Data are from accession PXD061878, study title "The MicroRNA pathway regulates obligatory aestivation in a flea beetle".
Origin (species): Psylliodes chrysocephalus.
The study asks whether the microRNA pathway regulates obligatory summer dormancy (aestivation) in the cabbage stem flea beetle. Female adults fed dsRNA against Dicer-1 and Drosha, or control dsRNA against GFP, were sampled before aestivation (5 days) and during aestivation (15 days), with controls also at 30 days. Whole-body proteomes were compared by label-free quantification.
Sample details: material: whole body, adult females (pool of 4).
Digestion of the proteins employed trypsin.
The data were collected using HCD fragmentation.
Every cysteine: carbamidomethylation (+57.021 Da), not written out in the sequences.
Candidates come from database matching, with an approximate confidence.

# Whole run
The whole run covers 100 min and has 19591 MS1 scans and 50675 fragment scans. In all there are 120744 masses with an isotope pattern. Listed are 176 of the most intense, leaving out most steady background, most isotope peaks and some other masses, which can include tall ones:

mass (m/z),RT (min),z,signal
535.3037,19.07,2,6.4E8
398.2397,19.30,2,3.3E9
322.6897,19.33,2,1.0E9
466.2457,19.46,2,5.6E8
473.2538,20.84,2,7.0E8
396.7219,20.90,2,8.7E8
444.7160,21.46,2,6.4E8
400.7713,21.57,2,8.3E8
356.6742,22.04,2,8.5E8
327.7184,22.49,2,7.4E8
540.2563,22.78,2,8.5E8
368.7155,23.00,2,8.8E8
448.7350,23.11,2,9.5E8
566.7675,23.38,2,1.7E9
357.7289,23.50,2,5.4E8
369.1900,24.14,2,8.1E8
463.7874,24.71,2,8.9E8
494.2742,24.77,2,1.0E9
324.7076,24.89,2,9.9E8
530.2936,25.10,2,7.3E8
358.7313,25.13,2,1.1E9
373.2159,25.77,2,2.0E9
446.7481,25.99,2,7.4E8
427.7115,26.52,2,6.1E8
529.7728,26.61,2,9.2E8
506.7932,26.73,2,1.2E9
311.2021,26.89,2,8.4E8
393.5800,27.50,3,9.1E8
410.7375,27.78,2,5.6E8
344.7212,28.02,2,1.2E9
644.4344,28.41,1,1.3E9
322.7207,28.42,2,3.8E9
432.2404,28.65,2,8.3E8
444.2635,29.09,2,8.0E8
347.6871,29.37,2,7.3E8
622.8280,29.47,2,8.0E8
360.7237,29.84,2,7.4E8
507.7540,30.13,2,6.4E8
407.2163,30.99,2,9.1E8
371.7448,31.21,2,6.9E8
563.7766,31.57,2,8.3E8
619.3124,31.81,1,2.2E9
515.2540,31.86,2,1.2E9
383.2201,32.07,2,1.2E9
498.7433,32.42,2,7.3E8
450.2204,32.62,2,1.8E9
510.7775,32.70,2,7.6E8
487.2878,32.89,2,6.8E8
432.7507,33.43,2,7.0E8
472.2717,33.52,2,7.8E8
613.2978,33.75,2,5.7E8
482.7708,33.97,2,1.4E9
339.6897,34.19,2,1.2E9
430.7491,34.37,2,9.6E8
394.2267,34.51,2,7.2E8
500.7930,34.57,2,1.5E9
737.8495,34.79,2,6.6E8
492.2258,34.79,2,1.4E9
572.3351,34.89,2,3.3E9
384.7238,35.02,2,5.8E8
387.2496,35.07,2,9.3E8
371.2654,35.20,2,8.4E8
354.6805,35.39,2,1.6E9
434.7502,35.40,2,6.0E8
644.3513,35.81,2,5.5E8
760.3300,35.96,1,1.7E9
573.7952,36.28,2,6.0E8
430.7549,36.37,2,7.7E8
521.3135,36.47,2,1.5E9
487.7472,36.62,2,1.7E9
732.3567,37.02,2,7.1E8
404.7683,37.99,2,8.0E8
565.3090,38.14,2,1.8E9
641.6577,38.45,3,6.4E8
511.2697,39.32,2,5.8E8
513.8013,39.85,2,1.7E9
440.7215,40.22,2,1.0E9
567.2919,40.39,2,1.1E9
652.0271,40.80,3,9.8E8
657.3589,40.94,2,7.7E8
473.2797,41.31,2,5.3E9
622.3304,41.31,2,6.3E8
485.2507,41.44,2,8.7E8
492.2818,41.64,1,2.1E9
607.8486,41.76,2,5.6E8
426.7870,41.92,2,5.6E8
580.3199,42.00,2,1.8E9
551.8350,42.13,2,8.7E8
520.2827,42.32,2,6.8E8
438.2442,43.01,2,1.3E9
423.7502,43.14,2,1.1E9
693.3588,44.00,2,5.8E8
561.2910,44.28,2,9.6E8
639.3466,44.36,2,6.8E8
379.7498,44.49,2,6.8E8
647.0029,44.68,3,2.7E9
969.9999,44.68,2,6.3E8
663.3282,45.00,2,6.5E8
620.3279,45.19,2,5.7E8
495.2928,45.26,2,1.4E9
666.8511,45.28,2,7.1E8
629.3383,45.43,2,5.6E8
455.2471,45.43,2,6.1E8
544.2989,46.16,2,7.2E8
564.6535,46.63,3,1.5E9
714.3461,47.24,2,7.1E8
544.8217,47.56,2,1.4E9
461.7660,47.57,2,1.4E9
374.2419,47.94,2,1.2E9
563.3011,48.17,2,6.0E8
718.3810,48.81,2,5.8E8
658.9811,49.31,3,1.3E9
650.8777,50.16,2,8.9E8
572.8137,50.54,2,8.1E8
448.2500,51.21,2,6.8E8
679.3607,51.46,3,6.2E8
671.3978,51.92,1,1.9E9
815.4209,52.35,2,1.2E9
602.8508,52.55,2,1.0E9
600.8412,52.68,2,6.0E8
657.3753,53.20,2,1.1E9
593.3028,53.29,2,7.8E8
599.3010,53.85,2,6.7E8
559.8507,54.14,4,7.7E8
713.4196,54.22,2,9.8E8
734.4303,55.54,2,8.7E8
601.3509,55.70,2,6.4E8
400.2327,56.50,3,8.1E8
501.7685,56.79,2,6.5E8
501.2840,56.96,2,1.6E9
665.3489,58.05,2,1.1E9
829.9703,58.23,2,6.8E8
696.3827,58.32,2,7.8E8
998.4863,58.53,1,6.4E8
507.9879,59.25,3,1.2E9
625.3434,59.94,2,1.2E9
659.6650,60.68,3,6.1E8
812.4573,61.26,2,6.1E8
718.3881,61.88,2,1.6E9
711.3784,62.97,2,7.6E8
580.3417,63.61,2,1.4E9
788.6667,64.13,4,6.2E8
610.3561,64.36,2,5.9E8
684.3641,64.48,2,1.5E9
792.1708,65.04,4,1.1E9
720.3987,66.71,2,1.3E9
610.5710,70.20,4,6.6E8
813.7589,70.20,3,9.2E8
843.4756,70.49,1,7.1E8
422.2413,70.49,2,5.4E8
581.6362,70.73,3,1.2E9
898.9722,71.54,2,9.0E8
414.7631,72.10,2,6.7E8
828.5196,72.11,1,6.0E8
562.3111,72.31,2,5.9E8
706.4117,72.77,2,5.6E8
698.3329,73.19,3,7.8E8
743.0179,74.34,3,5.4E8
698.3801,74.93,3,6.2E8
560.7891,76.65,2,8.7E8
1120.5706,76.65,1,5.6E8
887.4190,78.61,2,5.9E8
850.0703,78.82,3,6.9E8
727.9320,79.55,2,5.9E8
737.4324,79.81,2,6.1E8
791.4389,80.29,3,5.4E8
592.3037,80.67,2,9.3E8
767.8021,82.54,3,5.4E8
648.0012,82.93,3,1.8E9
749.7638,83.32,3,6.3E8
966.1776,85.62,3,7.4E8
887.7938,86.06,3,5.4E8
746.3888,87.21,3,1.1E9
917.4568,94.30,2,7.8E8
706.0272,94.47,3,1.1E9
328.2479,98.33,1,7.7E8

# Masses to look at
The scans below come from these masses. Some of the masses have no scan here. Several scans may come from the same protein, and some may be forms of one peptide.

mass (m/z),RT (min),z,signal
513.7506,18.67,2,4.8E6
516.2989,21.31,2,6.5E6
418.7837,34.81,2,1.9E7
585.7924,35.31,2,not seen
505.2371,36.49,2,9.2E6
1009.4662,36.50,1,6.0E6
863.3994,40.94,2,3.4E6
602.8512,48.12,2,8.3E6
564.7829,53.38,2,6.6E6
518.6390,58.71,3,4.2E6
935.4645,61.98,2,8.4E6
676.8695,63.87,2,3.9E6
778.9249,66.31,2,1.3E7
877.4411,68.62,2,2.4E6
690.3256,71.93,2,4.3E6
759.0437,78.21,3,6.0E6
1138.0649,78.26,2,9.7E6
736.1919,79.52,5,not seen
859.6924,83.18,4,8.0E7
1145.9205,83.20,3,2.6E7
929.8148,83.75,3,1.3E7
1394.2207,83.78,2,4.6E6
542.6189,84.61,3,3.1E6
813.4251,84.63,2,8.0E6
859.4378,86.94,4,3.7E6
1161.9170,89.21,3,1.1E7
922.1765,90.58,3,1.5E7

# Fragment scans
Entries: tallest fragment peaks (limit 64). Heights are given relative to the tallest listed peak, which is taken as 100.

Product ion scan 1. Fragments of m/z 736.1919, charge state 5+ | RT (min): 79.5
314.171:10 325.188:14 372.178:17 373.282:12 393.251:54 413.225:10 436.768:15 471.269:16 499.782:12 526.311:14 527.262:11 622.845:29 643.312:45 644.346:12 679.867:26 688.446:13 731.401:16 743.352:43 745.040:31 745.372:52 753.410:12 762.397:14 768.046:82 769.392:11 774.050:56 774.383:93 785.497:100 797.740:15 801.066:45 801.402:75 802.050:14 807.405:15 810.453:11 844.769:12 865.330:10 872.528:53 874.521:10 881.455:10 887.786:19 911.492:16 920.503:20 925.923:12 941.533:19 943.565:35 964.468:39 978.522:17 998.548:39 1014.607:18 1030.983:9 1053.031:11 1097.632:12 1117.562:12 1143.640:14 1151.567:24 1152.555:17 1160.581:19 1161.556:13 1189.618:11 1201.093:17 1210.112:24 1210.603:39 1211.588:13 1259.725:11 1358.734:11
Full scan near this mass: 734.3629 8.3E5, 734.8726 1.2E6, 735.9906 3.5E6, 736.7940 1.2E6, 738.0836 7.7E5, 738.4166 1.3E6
Possible identities:
1. IKNSNSLIHWTLDSAEHSAQSVLEAASPAMILLK via the M+2 peak, 85%
Fragment ions: 314.171 is internal LEA; 373.282 is y3; 393.251 is y7(2+); 413.225 is internal PAMI; 436.768 is y8(2+); 526.311 is internal PAMIL; 644.346 is b6; 688.446 is y6; 745.040 is b20(3+); 745.372 is b20(3+)+i; 774.050 is b21(3+); 774.383 is b21(3+)+i; 785.497 is y7; 844.769 is b23(3+); 872.528 is y8; 887.786 is b24(3+); 943.565 is y9; 1014.607 is y10; 1053.031 is b19(2+); 1143.640 is y11; 1151.567 is b21-18(2+); 1160.581 is b21(2+); 1201.093 is b22-18(2+); 1210.112 is b22(2+)

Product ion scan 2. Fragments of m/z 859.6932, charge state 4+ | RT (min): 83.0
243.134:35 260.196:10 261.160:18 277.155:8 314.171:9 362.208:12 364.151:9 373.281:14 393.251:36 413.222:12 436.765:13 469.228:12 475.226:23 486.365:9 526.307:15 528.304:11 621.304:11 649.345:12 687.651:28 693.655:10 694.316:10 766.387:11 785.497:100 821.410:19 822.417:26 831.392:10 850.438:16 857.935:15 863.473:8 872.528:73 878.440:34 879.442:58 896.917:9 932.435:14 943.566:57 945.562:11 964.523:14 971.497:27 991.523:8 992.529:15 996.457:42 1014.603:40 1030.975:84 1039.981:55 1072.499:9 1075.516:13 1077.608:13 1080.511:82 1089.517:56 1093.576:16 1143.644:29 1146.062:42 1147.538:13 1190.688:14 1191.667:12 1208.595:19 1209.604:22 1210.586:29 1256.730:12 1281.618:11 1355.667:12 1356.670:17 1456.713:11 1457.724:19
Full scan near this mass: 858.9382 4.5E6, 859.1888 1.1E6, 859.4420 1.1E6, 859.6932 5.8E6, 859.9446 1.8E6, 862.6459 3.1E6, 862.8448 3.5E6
Possible identities:
1. NSNSLIHWTLDSAEHSAQSVLEAASPAMILLK via the M+2 peak, 90%
Fragment ions: 243.134 is internal LE; 260.196 is y2; 314.171 is internal LEA; 373.281 is y3; 393.251 is y7(2+); 413.222 is internal PAMI; 436.765 is y8(2+); 486.365 is y4; 526.307 is internal PAMIL; 693.655 is b19(3+); 766.387 is b7; 785.497 is y7; 872.528 is y8; 896.917 is b16(2+); 932.435 is b17(2+); 943.566 is y9; 996.457 is b18(2+); 1014.603 is y10; 1030.975 is b19-18(2+); 1039.981 is b19(2+); 1080.511 is b20-18(2+); 1089.517 is b20(2+); 1143.644 is y11; 1146.062 is b21(2+); 1210.586 is b22(2+); 1256.730 is y12; 1281.618 is b11

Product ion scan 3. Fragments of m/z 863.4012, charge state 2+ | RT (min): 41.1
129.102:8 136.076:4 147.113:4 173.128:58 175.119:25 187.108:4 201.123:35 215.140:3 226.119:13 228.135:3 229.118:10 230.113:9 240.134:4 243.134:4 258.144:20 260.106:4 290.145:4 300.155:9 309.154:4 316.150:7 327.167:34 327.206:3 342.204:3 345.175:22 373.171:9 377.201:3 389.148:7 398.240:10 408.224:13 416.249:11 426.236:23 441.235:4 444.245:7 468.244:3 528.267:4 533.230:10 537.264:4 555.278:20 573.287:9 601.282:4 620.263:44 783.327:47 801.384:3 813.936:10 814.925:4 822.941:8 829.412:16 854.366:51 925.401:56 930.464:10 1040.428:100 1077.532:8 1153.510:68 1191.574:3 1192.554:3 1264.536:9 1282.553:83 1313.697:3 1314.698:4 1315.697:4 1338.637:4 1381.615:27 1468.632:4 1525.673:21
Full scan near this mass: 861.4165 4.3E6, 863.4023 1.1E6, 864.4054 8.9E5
Possible identities:
1. SLGSVELDAAYSNEDR, 99%
Fragment ions: 136.076 is imm. Y; 173.128 is a2; 175.119 is y1; 187.108 is internal SV; 201.123 is b2; 215.140 is internal EL-28; 229.118 is internal VE; 240.134 is b3-18; 243.134 is internal EL; 258.144 is b3; 290.145 is y2; 300.155 is internal LDA; 316.150 is internal SVE; 327.167 is b4-18; 342.204 is internal VEL; 345.175 is b4; 373.171 is internal GSVE; 416.249 is a5; 426.236 is b5-18; 444.245 is b5; 533.230 is y4; 555.278 is b6-18; 573.287 is b6; 620.263 is y5; 783.327 is y6; 854.366 is y7; 925.401 is y8; 1040.428 is y9; 1153.510 is y10; 1264.536 is y11-18; 1282.553 is y11; 1381.615 is y12; 1525.673 is y14

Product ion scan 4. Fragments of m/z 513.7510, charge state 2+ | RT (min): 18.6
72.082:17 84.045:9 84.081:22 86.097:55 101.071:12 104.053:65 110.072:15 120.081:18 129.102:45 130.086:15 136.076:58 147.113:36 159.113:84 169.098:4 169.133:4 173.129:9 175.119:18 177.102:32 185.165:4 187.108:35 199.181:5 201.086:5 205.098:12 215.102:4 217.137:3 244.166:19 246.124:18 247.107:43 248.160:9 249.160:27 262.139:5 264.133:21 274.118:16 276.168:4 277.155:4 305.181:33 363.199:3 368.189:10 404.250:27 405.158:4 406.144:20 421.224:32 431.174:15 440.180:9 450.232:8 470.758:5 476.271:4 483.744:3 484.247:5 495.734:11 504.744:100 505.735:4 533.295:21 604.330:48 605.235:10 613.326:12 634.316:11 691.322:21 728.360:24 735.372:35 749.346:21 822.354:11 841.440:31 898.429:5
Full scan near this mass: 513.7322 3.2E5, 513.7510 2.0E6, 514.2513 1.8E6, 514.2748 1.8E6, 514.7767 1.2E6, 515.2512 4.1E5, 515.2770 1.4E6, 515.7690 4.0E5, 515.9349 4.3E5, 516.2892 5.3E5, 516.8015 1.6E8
Possible identities:
1. QYMAEVGTK, 99%
Fragment ions: 72.082 is imm. V; 84.045 is imm. E-18; 84.081 is imm. K-17; 101.071 is a1; 104.053 is imm. M; 129.102 is y1-18; 130.086 is y1-17; 136.076 is imm. Y; 147.113 is y1; 201.086 is internal AE; 248.160 is y2; 264.133 is a2; 274.118 is b2-18; 305.181 is y3; 368.189 is y7(2+); 404.250 is y4; 405.158 is b3-18; 406.144 is b3-17; 504.744 is precursor-18(2+); 533.295 is y5; 604.330 is y6; 605.235 is b5-18; 735.372 is y7; 898.429 is y8

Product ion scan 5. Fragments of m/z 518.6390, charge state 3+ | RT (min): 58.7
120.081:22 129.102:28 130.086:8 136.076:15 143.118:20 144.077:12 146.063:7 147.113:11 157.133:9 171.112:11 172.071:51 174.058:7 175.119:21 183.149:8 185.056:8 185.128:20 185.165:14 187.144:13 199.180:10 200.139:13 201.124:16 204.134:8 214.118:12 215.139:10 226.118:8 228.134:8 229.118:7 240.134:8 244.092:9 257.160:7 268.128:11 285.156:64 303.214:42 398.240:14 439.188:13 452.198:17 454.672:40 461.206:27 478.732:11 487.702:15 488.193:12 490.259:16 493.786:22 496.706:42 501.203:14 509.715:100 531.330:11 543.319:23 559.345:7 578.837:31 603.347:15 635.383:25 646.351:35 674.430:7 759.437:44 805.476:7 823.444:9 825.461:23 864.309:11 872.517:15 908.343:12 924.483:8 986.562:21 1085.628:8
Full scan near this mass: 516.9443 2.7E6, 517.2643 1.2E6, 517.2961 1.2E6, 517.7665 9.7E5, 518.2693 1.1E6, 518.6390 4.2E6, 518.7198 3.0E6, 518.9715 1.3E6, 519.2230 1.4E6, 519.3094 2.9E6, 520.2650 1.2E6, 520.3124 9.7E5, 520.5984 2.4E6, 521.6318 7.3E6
Possible identities:
1. NGLLAVNILDIDKR, 99%
Fragment ions: 144.077 is a2; 172.071 is b2; 175.119 is y1; 257.160 is a3; 268.128 is b3-17; 285.156 is b3; 303.214 is y2; 398.240 is b4; 493.786 is y8(2+); 531.330 is y4; 543.319 is y9(2+); 578.837 is y10(2+); 635.383 is y11(2+); 646.351 is y5; 759.437 is y6; 872.517 is y7; 986.562 is y8; 1085.628 is y9

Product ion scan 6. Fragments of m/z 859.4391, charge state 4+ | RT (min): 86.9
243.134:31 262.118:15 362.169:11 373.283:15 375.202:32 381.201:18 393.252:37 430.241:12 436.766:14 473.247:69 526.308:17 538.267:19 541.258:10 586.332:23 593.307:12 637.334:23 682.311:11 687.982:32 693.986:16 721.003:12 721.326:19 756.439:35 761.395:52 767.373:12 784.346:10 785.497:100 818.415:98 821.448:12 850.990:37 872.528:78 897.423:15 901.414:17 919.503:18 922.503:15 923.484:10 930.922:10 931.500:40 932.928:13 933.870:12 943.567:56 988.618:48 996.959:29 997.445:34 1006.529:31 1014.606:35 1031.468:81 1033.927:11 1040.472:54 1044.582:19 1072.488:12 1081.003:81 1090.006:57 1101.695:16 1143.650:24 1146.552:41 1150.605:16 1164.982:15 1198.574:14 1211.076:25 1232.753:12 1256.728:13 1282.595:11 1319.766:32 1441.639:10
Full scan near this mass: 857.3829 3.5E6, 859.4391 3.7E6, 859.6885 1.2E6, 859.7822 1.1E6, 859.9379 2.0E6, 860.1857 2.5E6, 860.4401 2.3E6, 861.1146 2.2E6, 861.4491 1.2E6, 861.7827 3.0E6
Possible identities:
1. NSN(deam)SLIHWTLDSAEHSAQSVLEAASPAMILLK, 60%
2. N(deam)SNSLIHWTLDSAEHSAQSVLEAASPAMILLK, 25%
Fragment ions under the best match: 243.134 is internal LE; 373.283 is y3; 393.252 is y7(2+); 436.766 is y8(2+); 526.308 is internal PAMIL; 693.986 is b19(3+); 767.373 is b7; 785.497 is y7; 872.528 is y8; 897.423 is b16(2+); 932.928 is b17(2+); 943.567 is y9; 996.959 is b18(2+); 1014.606 is y10; 1031.468 is b19-18(2+); 1040.472 is b19(2+); 1081.003 is b20-18(2+); 1090.006 is b20(2+); 1143.650 is y11; 1146.552 is b21(2+); 1211.076 is b22(2+); 1256.728 is y12; 1282.595 is b11

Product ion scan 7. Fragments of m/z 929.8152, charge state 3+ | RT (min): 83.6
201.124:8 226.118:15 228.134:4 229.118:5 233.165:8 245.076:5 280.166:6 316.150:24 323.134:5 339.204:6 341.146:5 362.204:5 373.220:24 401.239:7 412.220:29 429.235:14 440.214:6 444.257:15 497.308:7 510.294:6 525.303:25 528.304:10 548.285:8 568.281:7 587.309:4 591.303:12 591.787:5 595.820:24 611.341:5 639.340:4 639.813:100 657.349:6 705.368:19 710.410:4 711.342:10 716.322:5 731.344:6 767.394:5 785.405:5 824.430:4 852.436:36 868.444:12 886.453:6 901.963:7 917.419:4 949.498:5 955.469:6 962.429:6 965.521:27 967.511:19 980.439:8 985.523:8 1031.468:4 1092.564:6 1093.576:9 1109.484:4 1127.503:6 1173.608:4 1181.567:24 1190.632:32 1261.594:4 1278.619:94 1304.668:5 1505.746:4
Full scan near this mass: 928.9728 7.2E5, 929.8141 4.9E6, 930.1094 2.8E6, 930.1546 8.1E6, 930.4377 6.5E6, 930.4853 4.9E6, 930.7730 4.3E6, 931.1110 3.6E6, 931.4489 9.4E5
Possible identities:
1. SLDIVEQTVPSINLPPEMIYWNTK, 99%
Fragment ions: 201.124 is b2; 228.134 is internal IN; 229.118 is internal LD; 316.150 is b3; 362.204 is y3; 401.239 is a4; 412.220 is internal PSIN; 429.235 is b4; 510.294 is b5-18; 525.303 is internal PSINL; 528.304 is b5; 548.285 is y4; 568.281 is internal PPEMI; 639.340 is b6-18; 639.813 is y10(2+); 657.349 is b6; 711.342 is y5; 731.344 is internal PPEMIY; 767.394 is b7-18; 785.405 is b7; 824.430 is y6; 868.444 is b8-18; 886.453 is b8; 901.963 is y15(2+); 955.469 is y7; 967.511 is b9-18; 985.523 is b9; 1181.567 is y9; 1261.594 is y10-17; 1278.619 is y10; 1505.746 is y12

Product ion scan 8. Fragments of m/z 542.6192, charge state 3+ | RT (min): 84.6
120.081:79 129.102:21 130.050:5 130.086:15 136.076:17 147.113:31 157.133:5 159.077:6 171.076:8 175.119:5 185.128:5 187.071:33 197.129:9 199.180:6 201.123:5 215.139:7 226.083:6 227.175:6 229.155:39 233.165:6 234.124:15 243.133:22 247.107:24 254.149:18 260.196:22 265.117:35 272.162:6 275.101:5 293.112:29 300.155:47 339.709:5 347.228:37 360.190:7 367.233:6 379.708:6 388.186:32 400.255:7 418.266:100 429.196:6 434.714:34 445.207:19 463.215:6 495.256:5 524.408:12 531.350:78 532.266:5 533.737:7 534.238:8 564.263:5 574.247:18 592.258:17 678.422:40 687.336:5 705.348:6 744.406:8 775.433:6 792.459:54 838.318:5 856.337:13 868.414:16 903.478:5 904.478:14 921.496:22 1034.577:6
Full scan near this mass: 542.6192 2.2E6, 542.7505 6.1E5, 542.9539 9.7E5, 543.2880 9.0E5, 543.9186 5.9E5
Possible identities:
1. EYLGELENFLASLK, 99%
Fragment ions: 120.081 is imm. F; 129.102 is y1-18; 130.086 is y1-17; 136.076 is imm. Y; 147.113 is y1; 157.133 is internal LA-28; 159.077 is internal AS; 185.128 is internal LA; 187.071 is internal GE; 201.123 is y4-17(2+); 215.139 is internal EL-28; 243.133 is internal EL; 254.149 is internal LAS-18; 260.196 is y2; 265.117 is a2; 272.162 is internal LAS; 275.101 is b2-18; 293.112 is b2; 300.155 is internal LGE; 339.709 is y6(2+); 347.228 is y3; 388.186 is b3-18; 400.255 is y4-18; 418.266 is y4; 429.196 is internal GELE; 445.207 is b4-18; 463.215 is b4; 531.350 is y5; 564.263 is a5; 574.247 is b5-18; 592.258 is b5; 678.422 is y6; 687.336 is b6-18; 705.348 is b6; 775.433 is y7-17; 792.459 is y7; 903.478 is y8-18; 904.478 is y8-17; 921.496 is y8; 1034.577 is y9

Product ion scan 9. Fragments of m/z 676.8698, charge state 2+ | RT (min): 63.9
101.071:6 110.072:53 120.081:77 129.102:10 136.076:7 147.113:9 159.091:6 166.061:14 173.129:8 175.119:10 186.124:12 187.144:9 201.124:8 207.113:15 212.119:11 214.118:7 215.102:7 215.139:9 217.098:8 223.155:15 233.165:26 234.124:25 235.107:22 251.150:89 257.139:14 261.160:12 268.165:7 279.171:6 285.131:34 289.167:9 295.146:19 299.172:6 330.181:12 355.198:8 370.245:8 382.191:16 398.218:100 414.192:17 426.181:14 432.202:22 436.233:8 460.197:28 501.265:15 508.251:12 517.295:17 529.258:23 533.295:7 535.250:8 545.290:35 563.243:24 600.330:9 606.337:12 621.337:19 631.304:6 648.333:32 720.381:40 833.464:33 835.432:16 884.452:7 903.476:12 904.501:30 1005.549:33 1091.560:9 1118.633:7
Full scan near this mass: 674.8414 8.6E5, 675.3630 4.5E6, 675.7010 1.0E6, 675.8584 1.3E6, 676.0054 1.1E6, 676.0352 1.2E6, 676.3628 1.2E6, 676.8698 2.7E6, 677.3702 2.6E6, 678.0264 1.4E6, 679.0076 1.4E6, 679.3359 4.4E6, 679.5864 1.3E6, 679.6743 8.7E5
Possible identities:
1. FSLTAINGNIFR, 99%
Fragment ions: 120.081 is imm. F; 175.119 is y1; 207.113 is a2; 217.098 is b2-18; 235.107 is b2; 299.172 is internal AIN; 330.181 is b3-18; 606.337 is y5; 720.381 is y6; 833.464 is y7; 904.501 is y8; 1005.549 is y9; 1118.633 is y10

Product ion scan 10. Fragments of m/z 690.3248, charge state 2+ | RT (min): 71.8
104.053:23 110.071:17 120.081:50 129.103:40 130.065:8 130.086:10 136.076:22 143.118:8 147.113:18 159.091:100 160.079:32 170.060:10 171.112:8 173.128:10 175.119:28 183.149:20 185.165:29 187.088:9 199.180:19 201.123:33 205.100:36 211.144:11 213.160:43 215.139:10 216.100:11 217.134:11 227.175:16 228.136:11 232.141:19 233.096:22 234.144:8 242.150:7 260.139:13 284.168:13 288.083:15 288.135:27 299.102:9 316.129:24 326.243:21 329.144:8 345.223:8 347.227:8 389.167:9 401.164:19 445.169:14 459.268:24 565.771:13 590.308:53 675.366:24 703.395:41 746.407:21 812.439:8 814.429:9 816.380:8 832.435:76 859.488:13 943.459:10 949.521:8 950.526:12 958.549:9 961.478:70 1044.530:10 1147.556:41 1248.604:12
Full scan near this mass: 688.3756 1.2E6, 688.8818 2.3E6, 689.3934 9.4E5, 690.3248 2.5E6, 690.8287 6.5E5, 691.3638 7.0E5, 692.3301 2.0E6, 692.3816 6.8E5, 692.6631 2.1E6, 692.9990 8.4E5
Possible identities:
1. MTWEEIMNLGR, 99%
Fragment ions: 104.053 is imm. M; 143.118 is internal LG-28; 159.091 is imm. W; 171.112 is internal LG; 175.119 is y1; 205.100 is a2; 228.136 is internal NL; 232.141 is y2; 233.096 is b2; 260.139 is internal TW-28; 288.135 is internal TW; 316.129 is internal WE; 345.223 is y3; 401.164 is b3-18; 445.169 is internal WEE; 459.268 is y4; 565.771 is y9-17(2+); 590.308 is y5; 703.395 is y6; 814.429 is y7-18; 832.435 is y7; 943.459 is y8-18; 961.478 is y8; 1147.556 is y9; 1248.604 is y10

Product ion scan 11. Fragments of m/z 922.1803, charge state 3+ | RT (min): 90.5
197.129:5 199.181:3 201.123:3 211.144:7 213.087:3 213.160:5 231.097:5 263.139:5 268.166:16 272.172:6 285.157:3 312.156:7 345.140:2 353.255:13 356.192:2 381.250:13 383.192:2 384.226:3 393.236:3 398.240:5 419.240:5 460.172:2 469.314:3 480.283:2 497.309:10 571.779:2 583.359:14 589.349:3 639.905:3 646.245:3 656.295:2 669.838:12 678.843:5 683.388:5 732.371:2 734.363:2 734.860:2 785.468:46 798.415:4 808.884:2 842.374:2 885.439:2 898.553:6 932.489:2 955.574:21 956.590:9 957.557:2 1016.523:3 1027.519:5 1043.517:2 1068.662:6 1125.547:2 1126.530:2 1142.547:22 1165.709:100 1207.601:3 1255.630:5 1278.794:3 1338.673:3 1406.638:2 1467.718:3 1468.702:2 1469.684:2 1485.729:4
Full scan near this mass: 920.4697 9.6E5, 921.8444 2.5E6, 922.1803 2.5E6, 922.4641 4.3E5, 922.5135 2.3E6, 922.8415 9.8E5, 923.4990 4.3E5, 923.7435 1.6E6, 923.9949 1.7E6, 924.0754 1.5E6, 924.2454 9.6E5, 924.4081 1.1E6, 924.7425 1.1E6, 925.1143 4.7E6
Possible identities:
1. IVGQVWDSAADITEIPIGLPVAVFPR via the M+1 peak, 99%
Fragment ions: 197.129 is internal PV; 211.144 is internal IP; 213.087 is internal TE-18; 213.160 is b2; 231.097 is internal TE; 268.166 is internal PIG; 272.172 is y2; 285.157 is internal VGQ; 345.140 is internal DSAA; 381.250 is internal IPIG; 384.226 is internal VGQV; 393.236 is y7(2+); 398.240 is b4; 419.240 is y3; 469.314 is a5; 480.283 is b5-17; 497.309 is b5; 583.359 is y11(2+); 589.349 is y5; 639.905 is y12(2+); 683.388 is b6; 785.468 is y7; 798.415 is b7; 885.439 is b8; 898.553 is y8; 955.574 is y9; 1027.519 is b10; 1068.662 is y10; 1142.547 is b11; 1165.709 is y11; 1255.630 is b12; 1278.794 is y12; 1338.673 is b13-18; 1467.718 is b14-18; 1468.702 is b14-17; 1485.729 is b14

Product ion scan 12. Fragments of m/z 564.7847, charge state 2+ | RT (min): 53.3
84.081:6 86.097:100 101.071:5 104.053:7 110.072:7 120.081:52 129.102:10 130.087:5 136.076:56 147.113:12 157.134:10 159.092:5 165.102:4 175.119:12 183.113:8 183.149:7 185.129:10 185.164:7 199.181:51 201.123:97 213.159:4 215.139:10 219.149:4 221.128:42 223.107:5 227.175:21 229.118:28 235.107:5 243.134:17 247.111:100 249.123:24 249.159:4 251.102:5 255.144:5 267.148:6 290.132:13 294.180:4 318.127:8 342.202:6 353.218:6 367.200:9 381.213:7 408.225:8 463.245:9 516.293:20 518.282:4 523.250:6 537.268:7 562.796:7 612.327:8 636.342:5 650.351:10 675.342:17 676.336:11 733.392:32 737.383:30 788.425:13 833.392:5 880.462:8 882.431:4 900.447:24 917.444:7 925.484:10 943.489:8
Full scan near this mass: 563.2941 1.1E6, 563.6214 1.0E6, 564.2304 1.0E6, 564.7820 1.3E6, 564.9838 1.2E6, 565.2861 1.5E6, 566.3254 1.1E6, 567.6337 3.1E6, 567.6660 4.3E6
Possible identities:
1. DLYSLENFK, 99%
Fragment ions: 84.081 is imm. K-17; 86.097 is imm. L/I; 120.081 is imm. F; 129.102 is y1-18; 130.087 is y1-17; 136.076 is imm. Y; 147.113 is y1; 201.123 is a2; 215.139 is internal LE-28; 223.107 is internal YS-28; 229.118 is b2; 243.134 is internal LE; 251.102 is internal YS; 294.180 is y2; 408.225 is y3; 537.268 is y4; 650.351 is y5; 737.383 is y6; 882.431 is y7-18; 900.447 is y7

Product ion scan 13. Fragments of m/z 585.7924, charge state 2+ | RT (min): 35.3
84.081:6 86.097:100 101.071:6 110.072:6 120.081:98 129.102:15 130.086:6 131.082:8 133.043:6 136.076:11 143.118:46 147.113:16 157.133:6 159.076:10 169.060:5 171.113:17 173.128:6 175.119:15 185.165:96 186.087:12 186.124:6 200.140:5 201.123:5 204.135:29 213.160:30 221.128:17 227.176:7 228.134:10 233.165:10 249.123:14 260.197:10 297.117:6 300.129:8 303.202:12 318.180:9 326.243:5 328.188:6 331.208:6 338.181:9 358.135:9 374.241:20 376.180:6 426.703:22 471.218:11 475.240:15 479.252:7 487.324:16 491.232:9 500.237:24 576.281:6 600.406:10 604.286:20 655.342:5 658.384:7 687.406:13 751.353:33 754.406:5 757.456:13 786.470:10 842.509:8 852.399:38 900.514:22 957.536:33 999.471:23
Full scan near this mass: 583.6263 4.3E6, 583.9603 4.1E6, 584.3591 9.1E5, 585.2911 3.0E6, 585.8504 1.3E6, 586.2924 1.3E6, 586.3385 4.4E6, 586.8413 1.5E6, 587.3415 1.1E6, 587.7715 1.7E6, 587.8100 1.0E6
Possible identities:
1. GLFTFEHYR via the M+1 peak, 99%
Fragment ions: 86.097 is imm. L/I; 110.072 is imm. H; 120.081 is imm. F; 136.076 is imm. Y; 143.118 is a2; 171.113 is b2; 175.119 is y1; 221.128 is internal FT-28; 249.123 is internal FT; 318.180 is b3; 338.181 is y2; 376.180 is y5(2+); 426.703 is y6(2+); 475.240 is y3; 491.232 is y7-18(2+); 500.237 is y7(2+); 576.281 is precursor-18(2+); 604.286 is y4; 751.353 is y5; 852.399 is y6; 999.471 is y7

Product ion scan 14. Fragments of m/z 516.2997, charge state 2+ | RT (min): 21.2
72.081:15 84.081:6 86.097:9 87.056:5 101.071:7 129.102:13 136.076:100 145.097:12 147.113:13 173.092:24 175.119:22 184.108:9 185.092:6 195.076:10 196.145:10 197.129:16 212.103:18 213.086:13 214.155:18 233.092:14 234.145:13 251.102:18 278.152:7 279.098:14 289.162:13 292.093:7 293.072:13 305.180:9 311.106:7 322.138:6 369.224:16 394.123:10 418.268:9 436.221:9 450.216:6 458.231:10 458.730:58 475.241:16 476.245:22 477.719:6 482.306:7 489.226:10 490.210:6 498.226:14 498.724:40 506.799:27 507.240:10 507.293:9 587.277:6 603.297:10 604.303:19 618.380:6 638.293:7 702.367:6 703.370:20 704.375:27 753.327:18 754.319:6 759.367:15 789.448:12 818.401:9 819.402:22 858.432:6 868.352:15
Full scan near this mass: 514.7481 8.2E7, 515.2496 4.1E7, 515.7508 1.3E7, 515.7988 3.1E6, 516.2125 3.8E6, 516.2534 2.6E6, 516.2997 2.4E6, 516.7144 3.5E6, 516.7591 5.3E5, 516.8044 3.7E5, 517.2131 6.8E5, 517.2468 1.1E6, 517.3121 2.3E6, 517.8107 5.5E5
Possible identities:
1. QIGNTVLASK via the M+1 peak, 90%
Fragment ions: 72.081 is imm. V; 84.081 is imm. K-17; 86.097 is imm. L/I; 87.056 is imm. N; 101.071 is a1; 129.102 is y1-18; 147.113 is y1; 214.155 is a2; 234.145 is y2; 305.180 is y3; 418.268 is y4; 506.799 is precursor-18(2+); 507.293 is precursor-17(2+); 618.380 is y6; 789.448 is y8

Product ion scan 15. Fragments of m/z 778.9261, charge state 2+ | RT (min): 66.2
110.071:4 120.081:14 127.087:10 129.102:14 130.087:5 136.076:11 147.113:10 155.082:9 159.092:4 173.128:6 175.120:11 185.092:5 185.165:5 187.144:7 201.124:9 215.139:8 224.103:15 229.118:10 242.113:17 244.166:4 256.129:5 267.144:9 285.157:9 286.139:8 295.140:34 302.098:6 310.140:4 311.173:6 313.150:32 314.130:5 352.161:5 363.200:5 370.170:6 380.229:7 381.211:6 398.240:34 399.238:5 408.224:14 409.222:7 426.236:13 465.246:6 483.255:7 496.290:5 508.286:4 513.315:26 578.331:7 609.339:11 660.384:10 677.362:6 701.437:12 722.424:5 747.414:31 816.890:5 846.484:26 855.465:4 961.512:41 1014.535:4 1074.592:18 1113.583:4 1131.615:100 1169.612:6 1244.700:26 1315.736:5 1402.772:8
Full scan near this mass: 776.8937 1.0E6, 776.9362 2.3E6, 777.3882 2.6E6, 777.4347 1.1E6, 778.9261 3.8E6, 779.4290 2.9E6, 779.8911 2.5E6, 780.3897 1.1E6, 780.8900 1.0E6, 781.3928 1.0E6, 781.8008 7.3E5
Possible identities:
1. GPSAIGLDVSFPGALR, 99%
Fragment ions: 120.081 is imm. F; 127.087 is a2; 155.082 is b2; 175.120 is y1; 185.092 is internal PS; 201.124 is internal LD-28; 224.103 is b3-18; 229.118 is internal LD; 242.113 is b3; 256.129 is internal PSA; 285.157 is a4; 286.139 is internal GLD; 295.140 is b4-18; 313.150 is b4; 398.240 is a5; 399.238 is y4-17; 408.224 is b5-18; 426.236 is b5; 465.246 is b6-18; 483.255 is b6; 496.290 is y5-17; 513.315 is y5; 578.331 is b7-18; 660.384 is y6; 747.414 is y7; 846.484 is y8; 961.512 is y9; 1074.592 is y10; 1131.615 is y11; 1244.700 is y12; 1315.736 is y13; 1402.772 is y14

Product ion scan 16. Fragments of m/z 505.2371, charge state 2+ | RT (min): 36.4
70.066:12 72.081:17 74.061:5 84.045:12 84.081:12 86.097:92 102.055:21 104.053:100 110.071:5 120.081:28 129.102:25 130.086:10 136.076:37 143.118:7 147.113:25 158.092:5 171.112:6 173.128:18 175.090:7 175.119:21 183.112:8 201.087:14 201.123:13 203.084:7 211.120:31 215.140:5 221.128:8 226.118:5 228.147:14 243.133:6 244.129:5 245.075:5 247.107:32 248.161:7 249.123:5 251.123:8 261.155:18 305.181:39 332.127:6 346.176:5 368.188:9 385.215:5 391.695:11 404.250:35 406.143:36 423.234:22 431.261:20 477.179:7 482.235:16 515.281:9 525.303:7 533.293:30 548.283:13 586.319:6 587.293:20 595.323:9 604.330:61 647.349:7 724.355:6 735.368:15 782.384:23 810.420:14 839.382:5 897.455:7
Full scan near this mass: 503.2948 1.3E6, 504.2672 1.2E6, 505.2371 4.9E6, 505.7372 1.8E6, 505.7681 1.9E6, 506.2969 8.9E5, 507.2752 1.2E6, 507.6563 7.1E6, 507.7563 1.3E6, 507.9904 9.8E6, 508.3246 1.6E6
Relative to scan 4, this peptide measures about 17.03 Da lighter. Shared peaks include scan 4's y1, y2, y3, y4, y5, y6, y7 and y7(2+).
Possible identities:
1. (pyro)-QYMAEVGTK, 99%
Fragment ions: 72.081 is imm. V; 74.061 is imm. T; 84.045 is a1; 84.081 is imm. K-17; 102.055 is imm. E; 104.053 is imm. M; 129.102 is y1-18; 130.086 is y1-17; 136.076 is imm. Y; 147.113 is y1; 175.090 is internal MA-28; 201.087 is internal AE; 203.084 is internal MA; 247.107 is a2; 248.161 is y2; 305.181 is y3; 332.127 is internal MAE; 368.188 is y7(2+); 404.250 is y4; 406.143 is b3; 477.179 is b4; 515.281 is y5-18; 533.293 is y5; 586.319 is y6-18; 604.330 is y6; 735.368 is y7

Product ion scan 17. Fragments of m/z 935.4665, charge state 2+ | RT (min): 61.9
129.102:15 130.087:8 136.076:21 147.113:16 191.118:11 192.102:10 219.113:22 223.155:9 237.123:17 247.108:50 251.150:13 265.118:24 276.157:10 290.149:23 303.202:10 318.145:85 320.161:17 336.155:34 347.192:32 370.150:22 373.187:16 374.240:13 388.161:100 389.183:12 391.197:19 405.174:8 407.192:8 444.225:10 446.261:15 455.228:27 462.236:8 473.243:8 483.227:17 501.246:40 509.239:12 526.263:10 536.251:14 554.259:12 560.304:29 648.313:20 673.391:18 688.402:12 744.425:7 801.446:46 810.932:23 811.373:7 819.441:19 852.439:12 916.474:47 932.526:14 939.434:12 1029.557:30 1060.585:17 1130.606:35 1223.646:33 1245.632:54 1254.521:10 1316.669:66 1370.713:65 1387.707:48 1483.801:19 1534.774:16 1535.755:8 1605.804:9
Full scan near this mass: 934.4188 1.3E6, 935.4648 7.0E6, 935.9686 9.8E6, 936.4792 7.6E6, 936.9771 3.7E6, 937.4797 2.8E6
Possible identities:
1. YTAFAADTLDGALNVAEK, 99%
Fragment ions: 129.102 is y1-18; 130.087 is y1-17; 136.076 is imm. Y; 147.113 is y1; 191.118 is internal AF-28; 219.113 is internal AF; 237.123 is a2; 247.108 is b2-18; 265.118 is b2; 276.157 is y2; 290.149 is internal AFA; 318.145 is b3-18; 320.161 is internal TAF; 336.155 is b3; 347.192 is y3; 391.197 is internal TAFA; 405.174 is internal FAAD; 446.261 is y4; 455.228 is a4; 483.227 is b4; 526.263 is a5; 536.251 is b5-18; 554.259 is b5; 560.304 is y5; 673.391 is y6; 744.425 is y7; 801.446 is y8; 916.474 is y9; 1029.557 is y10; 1130.606 is y11; 1245.632 is y12; 1316.669 is y13; 1387.707 is y14; 1534.774 is y15; 1605.804 is y16
Probable second peptide in the scan: SYHIFYQIMSGAVAGVK [z=2] - 303.202 is y3; 374.240 is y4; 388.161 is b3; 501.246 is b4; 648.313 is b5; 688.402 is y8; 811.373 is b6; 819.441 is y9; 932.526 is y10; 939.434 is b7; 1060.585 is y11; 1223.646 is y12; 1370.713 is y13; 1483.801 is y14

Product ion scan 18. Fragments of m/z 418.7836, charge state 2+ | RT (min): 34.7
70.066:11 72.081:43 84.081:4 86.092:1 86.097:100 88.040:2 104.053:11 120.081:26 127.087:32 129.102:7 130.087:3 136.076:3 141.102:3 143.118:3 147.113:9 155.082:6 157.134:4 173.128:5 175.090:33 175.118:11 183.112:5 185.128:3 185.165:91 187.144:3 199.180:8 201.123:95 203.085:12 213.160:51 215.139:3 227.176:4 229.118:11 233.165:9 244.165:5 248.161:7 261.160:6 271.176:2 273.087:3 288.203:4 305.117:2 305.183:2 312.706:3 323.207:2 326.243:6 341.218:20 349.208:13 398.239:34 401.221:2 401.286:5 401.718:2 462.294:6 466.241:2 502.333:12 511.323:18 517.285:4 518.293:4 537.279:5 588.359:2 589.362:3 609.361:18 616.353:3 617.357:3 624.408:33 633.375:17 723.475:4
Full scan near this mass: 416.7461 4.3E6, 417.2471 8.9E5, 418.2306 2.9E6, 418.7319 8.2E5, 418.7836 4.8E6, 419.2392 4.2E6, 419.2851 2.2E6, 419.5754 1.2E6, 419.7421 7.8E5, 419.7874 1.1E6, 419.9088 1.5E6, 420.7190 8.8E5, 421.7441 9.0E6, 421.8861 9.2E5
Possible identities:
1. LVILGPPK, 99%
Fragment ions: 70.066 is imm. P; 72.081 is imm. V; 84.081 is imm. K-17; 86.097 is imm. L/I; 127.087 is internal GP-28; 129.102 is y1-18; 130.087 is y1-17; 147.113 is y1; 155.082 is internal GP; 185.165 is a2; 199.180 is internal IL-28; 213.160 is b2; 227.176 is internal IL; 244.165 is y2; 312.706 is y6(2+); 323.207 is y3-18; 326.243 is b3; 341.218 is y3; 398.239 is y4; 511.323 is y5; 624.408 is y6; 723.475 is y7

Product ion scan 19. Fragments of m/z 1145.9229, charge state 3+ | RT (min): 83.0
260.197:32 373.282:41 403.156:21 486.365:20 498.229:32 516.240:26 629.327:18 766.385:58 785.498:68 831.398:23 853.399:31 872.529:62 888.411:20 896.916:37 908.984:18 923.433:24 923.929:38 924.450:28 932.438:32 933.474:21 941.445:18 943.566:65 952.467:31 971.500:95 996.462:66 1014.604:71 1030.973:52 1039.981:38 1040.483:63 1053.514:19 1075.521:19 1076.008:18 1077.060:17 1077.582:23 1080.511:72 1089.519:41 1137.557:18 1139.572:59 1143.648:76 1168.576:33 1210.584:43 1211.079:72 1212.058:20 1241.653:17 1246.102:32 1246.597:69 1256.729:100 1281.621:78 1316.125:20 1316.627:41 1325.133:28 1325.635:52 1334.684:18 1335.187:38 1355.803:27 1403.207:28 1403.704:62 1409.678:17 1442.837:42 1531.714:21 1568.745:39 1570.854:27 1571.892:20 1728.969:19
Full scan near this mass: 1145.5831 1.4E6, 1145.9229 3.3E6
Possible identities:
1. NSNSLIHWTLDSAEHSAQSVLEAASPAMILLK via the M+2 peak, 99%
Fragment ions: 260.197 is y2; 373.282 is y3; 403.156 is b4; 486.365 is y4; 498.229 is b5-18; 516.240 is b5; 629.327 is b6; 766.385 is b7; 785.498 is y7; 853.399 is b15(2+); 872.529 is y8; 888.411 is b16-17(2+); 896.916 is b16(2+); 923.433 is b17-18(2+); 923.929 is b17-17(2+); 932.438 is b17(2+); 943.566 is y9; 952.467 is b8; 996.462 is b18(2+); 1014.604 is y10; 1030.973 is b19-18(2+); 1039.981 is b19(2+); 1040.483 is b19(2+)+i; 1053.514 is b9; 1077.060 is y21(2+); 1080.511 is b20-18(2+); 1089.519 is b20(2+); 1137.557 is b21-17(2+); 1139.572 is precursor-17(3+); 1143.648 is y11; 1210.584 is b22(2+); 1211.079 is b22(2+)+i; 1241.653 is y24(2+); 1246.102 is b23(2+); 1246.597 is b23(2+)+i; 1256.729 is y12; 1281.621 is b11; 1316.125 is b25-18(2+); 1316.627 is b25-17(2+); 1325.133 is b25(2+); 1325.635 is b25(2+)+i; 1334.684 is y25(2+); 1335.187 is y25(2+)+i; 1355.803 is y13; 1403.207 is y26(2+); 1403.704 is y26(2+)+i; 1442.837 is y14; 1568.745 is b14; 1728.969 is y17

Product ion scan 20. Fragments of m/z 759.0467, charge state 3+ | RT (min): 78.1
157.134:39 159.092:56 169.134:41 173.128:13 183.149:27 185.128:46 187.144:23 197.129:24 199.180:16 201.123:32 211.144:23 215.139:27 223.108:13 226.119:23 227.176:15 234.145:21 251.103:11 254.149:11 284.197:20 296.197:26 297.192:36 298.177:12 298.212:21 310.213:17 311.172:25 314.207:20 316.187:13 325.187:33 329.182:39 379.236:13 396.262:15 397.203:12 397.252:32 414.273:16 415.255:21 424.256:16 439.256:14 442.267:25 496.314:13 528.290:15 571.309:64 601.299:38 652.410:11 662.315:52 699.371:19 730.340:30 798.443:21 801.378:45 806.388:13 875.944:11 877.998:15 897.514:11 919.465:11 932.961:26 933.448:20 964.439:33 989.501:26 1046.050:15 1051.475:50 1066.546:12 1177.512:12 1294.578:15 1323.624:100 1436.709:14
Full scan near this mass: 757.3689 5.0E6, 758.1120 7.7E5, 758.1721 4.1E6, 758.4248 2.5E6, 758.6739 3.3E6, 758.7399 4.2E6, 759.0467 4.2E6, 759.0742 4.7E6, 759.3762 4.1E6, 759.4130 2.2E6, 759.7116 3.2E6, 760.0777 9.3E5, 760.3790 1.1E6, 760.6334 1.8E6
Possible identities:
1. ITNLPIVETGWSYAEGFYSK, 99%
Fragment ions: 159.092 is imm. W; 187.144 is a2; 197.129 is b2-18; 215.139 is b2; 234.145 is y2; 310.213 is internal PIV; 311.172 is b3-18; 325.187 is internal NLP; 329.182 is b3; 414.273 is a4; 424.256 is b4-18; 439.256 is internal PIVE; 442.267 is b4; 601.299 is y5; 652.410 is b6; 730.340 is y6; 801.378 is y7; 964.439 is y8; 1051.475 is y9; 1294.578 is y11

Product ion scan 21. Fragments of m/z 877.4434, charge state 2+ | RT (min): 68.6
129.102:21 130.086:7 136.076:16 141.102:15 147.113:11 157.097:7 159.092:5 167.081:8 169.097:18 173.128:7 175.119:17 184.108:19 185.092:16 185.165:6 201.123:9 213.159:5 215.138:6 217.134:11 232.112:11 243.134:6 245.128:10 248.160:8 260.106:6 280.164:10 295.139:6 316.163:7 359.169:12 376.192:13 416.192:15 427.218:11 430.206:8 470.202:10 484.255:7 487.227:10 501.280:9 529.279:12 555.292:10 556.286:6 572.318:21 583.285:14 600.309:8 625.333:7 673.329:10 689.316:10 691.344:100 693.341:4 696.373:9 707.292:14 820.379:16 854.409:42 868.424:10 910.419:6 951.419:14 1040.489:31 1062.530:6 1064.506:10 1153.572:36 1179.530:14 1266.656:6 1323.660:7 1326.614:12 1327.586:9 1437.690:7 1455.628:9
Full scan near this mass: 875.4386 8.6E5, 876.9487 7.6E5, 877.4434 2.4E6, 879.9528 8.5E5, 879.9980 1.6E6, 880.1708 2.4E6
Possible identities:
1. APFNGILWYPGGTMTK via the M+1 peak, 99%
Fragment ions: 129.102 is y1-18; 130.086 is y1-17; 136.076 is imm. Y; 141.102 is a2; 147.113 is y1; 159.092 is imm. W; 169.097 is b2; 217.134 is internal PF-28; 245.128 is internal PF; 248.160 is y2; 316.163 is b3; 359.169 is internal PFN; 416.192 is internal PFNG; 430.206 is b4; 470.202 is b5-17; 487.227 is b5; 529.279 is internal PFNGI; 572.318 is a6; 583.285 is b6-17; 600.309 is b6; 673.329 is y7-18; 691.344 is y7; 696.373 is b7-17; 854.409 is y8; 868.424 is precursor-17(2+); 1040.489 is y9; 1062.530 is b9; 1153.572 is y10; 1266.656 is y11; 1323.660 is y12

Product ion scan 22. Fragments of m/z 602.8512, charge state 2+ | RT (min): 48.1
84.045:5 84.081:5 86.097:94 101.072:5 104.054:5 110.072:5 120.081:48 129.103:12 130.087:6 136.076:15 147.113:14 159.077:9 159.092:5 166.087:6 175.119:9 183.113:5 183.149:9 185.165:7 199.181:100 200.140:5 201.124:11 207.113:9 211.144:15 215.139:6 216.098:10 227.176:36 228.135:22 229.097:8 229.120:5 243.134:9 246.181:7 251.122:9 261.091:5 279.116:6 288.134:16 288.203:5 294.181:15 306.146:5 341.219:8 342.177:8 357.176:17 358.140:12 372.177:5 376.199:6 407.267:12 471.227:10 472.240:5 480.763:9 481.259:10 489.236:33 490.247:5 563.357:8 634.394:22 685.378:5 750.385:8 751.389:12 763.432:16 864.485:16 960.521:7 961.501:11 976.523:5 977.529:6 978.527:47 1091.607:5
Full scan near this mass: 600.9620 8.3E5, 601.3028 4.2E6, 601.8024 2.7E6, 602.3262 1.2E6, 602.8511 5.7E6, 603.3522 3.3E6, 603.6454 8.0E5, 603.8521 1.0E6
Possible identities:
1. LLNTEAGVLFK, 99%
Fragment ions: 84.045 is imm. E-18; 84.081 is imm. K-17; 86.097 is imm. L/I; 120.081 is imm. F; 129.103 is y1-18; 130.087 is y1-17; 147.113 is y1; 199.181 is a2; 200.140 is internal LN-28; 216.098 is internal NT; 227.176 is b2; 228.135 is internal LN; 294.181 is y2; 341.219 is b3; 357.176 is internal EAGV; 407.267 is y3; 480.763 is y9-18(2+); 481.259 is y9-17(2+); 563.357 is y5; 634.394 is y6; 763.432 is y7; 864.485 is y8; 960.521 is y9-18; 961.501 is y9-17; 978.527 is y9; 1091.607 is y10

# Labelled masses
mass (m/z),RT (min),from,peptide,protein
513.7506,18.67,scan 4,QYMAEVGTK,Lipid storage droplets surface-binding protein 1 (A0A9P0D0J3)
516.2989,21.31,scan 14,QIGNTVLASK via the M+1 peak,Lipid storage droplets surface-binding protein 1 (A0A9P0D0J3)
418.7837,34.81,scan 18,LVILGPPK,Glucosidase II subunit alpha (A0A9P0GMK9)
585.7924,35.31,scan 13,GLFTFEHYR via the M+1 peak,Glucosidase II subunit alpha (A0A9P0GMK9)
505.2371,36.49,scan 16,(pyro)-QYMAEVGTK,Lipid storage droplets surface-binding protein 1 (A0A9P0D0J3)
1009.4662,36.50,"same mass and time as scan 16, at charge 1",(pyro)-QYMAEVGTK,Lipid storage droplets surface-binding protein 1 (A0A9P0D0J3)
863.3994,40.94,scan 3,SLGSVELDAAYSNEDR,Glucosidase II subunit alpha (A0A9P0GMK9)
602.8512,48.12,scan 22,LLNTEAGVLFK,Glucosidase II subunit alpha (A0A9P0GMK9)
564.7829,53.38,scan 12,DLYSLENFK,Glucosidase II subunit alpha (A0A9P0GMK9)
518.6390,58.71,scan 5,NGLLAVNILDIDKR,Uncharacterized protein (A0A9P0GCF3)
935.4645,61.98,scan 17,YTAFAADTLDGALNVAEK,Lipid storage droplets surface-binding protein 1 (A0A9P0D0J3)
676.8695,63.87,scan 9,FSLTAINGNIFR,Glucosidase II subunit alpha (A0A9P0GMK9)
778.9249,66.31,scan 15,GPSAIGLDVSFPGALR,Glucosidase II subunit alpha (A0A9P0GMK9)
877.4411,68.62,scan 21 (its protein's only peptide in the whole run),APFNGILWYPGGTMTK via the M+1 peak,Fatty acyl-CoA reductase C-terminal domain-containing protein (A0A9P0GGQ5) (rests on one peptide)
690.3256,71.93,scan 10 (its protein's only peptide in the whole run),MTWEEIMNLGR,Fatty acyl-CoA reductase C-terminal domain-containing protein (A0A9P0GGQ5) (rests on one peptide)
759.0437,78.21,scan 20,ITNLPIVETGWSYAEGFYSK,Lipid storage droplets surface-binding protein 1 (A0A9P0D0J3)
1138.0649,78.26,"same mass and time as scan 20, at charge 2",ITNLPIVETGWSYAEGFYSK,Lipid storage droplets surface-binding protein 1 (A0A9P0D0J3)
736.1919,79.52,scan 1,IKNSNSLIHWTLDSAEHSAQSVLEAASPAMILLK via the M+2 peak,Lipid storage droplets surface-binding protein 1 (A0A9P0D0J3)
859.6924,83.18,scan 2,NSNSLIHWTLDSAEHSAQSVLEAASPAMILLK via the M+2 peak,Lipid storage droplets surface-binding protein 1 (A0A9P0D0J3)
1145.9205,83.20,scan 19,NSNSLIHWTLDSAEHSAQSVLEAASPAMILLK via the M+2 peak,Lipid storage droplets surface-binding protein 1 (A0A9P0D0J3)
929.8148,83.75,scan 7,SLDIVEQTVPSINLPPEMIYWNTK,Lipid storage droplets surface-binding protein 1 (A0A9P0D0J3)
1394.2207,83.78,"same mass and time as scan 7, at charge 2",SLDIVEQTVPSINLPPEMIYWNTK,Lipid storage droplets surface-binding protein 1 (A0A9P0D0J3)
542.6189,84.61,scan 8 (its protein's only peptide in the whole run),EYLGELENFLASLK,Transmembrane protein 53 (A0A9P0CC19) (rests on one peptide)
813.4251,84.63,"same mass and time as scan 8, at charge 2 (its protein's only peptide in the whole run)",EYLGELENFLASLK,Transmembrane protein 53 (A0A9P0CC19) (rests on one peptide)
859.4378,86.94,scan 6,NSN(deam)SLIHWTLDSAEHSAQSVLEAASPAMILLK (site uncertain),Lipid storage droplets surface-binding protein 1 (A0A9P0D0J3)
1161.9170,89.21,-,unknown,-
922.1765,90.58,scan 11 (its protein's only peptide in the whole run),IVGQVWDSAADITEIPIGLPVAVFPR via the M+1 peak,Transmembrane protein 53 (A0A9P0CC19) (rests on one peptide)

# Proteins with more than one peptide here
- Scans 1, 2, 4, 6, 7, 14, 16, 17, 19 and 20: 7 peptides of Lipid storage droplets surface-binding protein 1 (PSYICH_LOCUS9764, A0A9P0D0J3). These scans cover residues 66-119, 132-164 and 178-205 of its 451 residues.
- Scans 3, 9, 12, 13, 15, 18 and 22: 7 peptides of Glucosidase II subunit alpha (PSYICH_LOCUS15423, A0A9P0GMK9). These scans cover residues 66-88, 430-438, 474-489, 758-766, 1125-1132 and 1143-1158 of its 1179 residues.
- Scans 8 and 11: 2 peptides of Transmembrane protein 53 (PSYICH_LOCUS2227, A0A9P0CC19). These scans cover residues 174-199 and 292-305 of its 322 residues.
- Scans 10 and 21: 2 peptides of Fatty acyl-CoA reductase C-terminal domain-containing protein (PSYICH_LOCUS10262, A0A9P0GGQ5). These scans cover residues 63-73 and 80-95 of its 242 residues.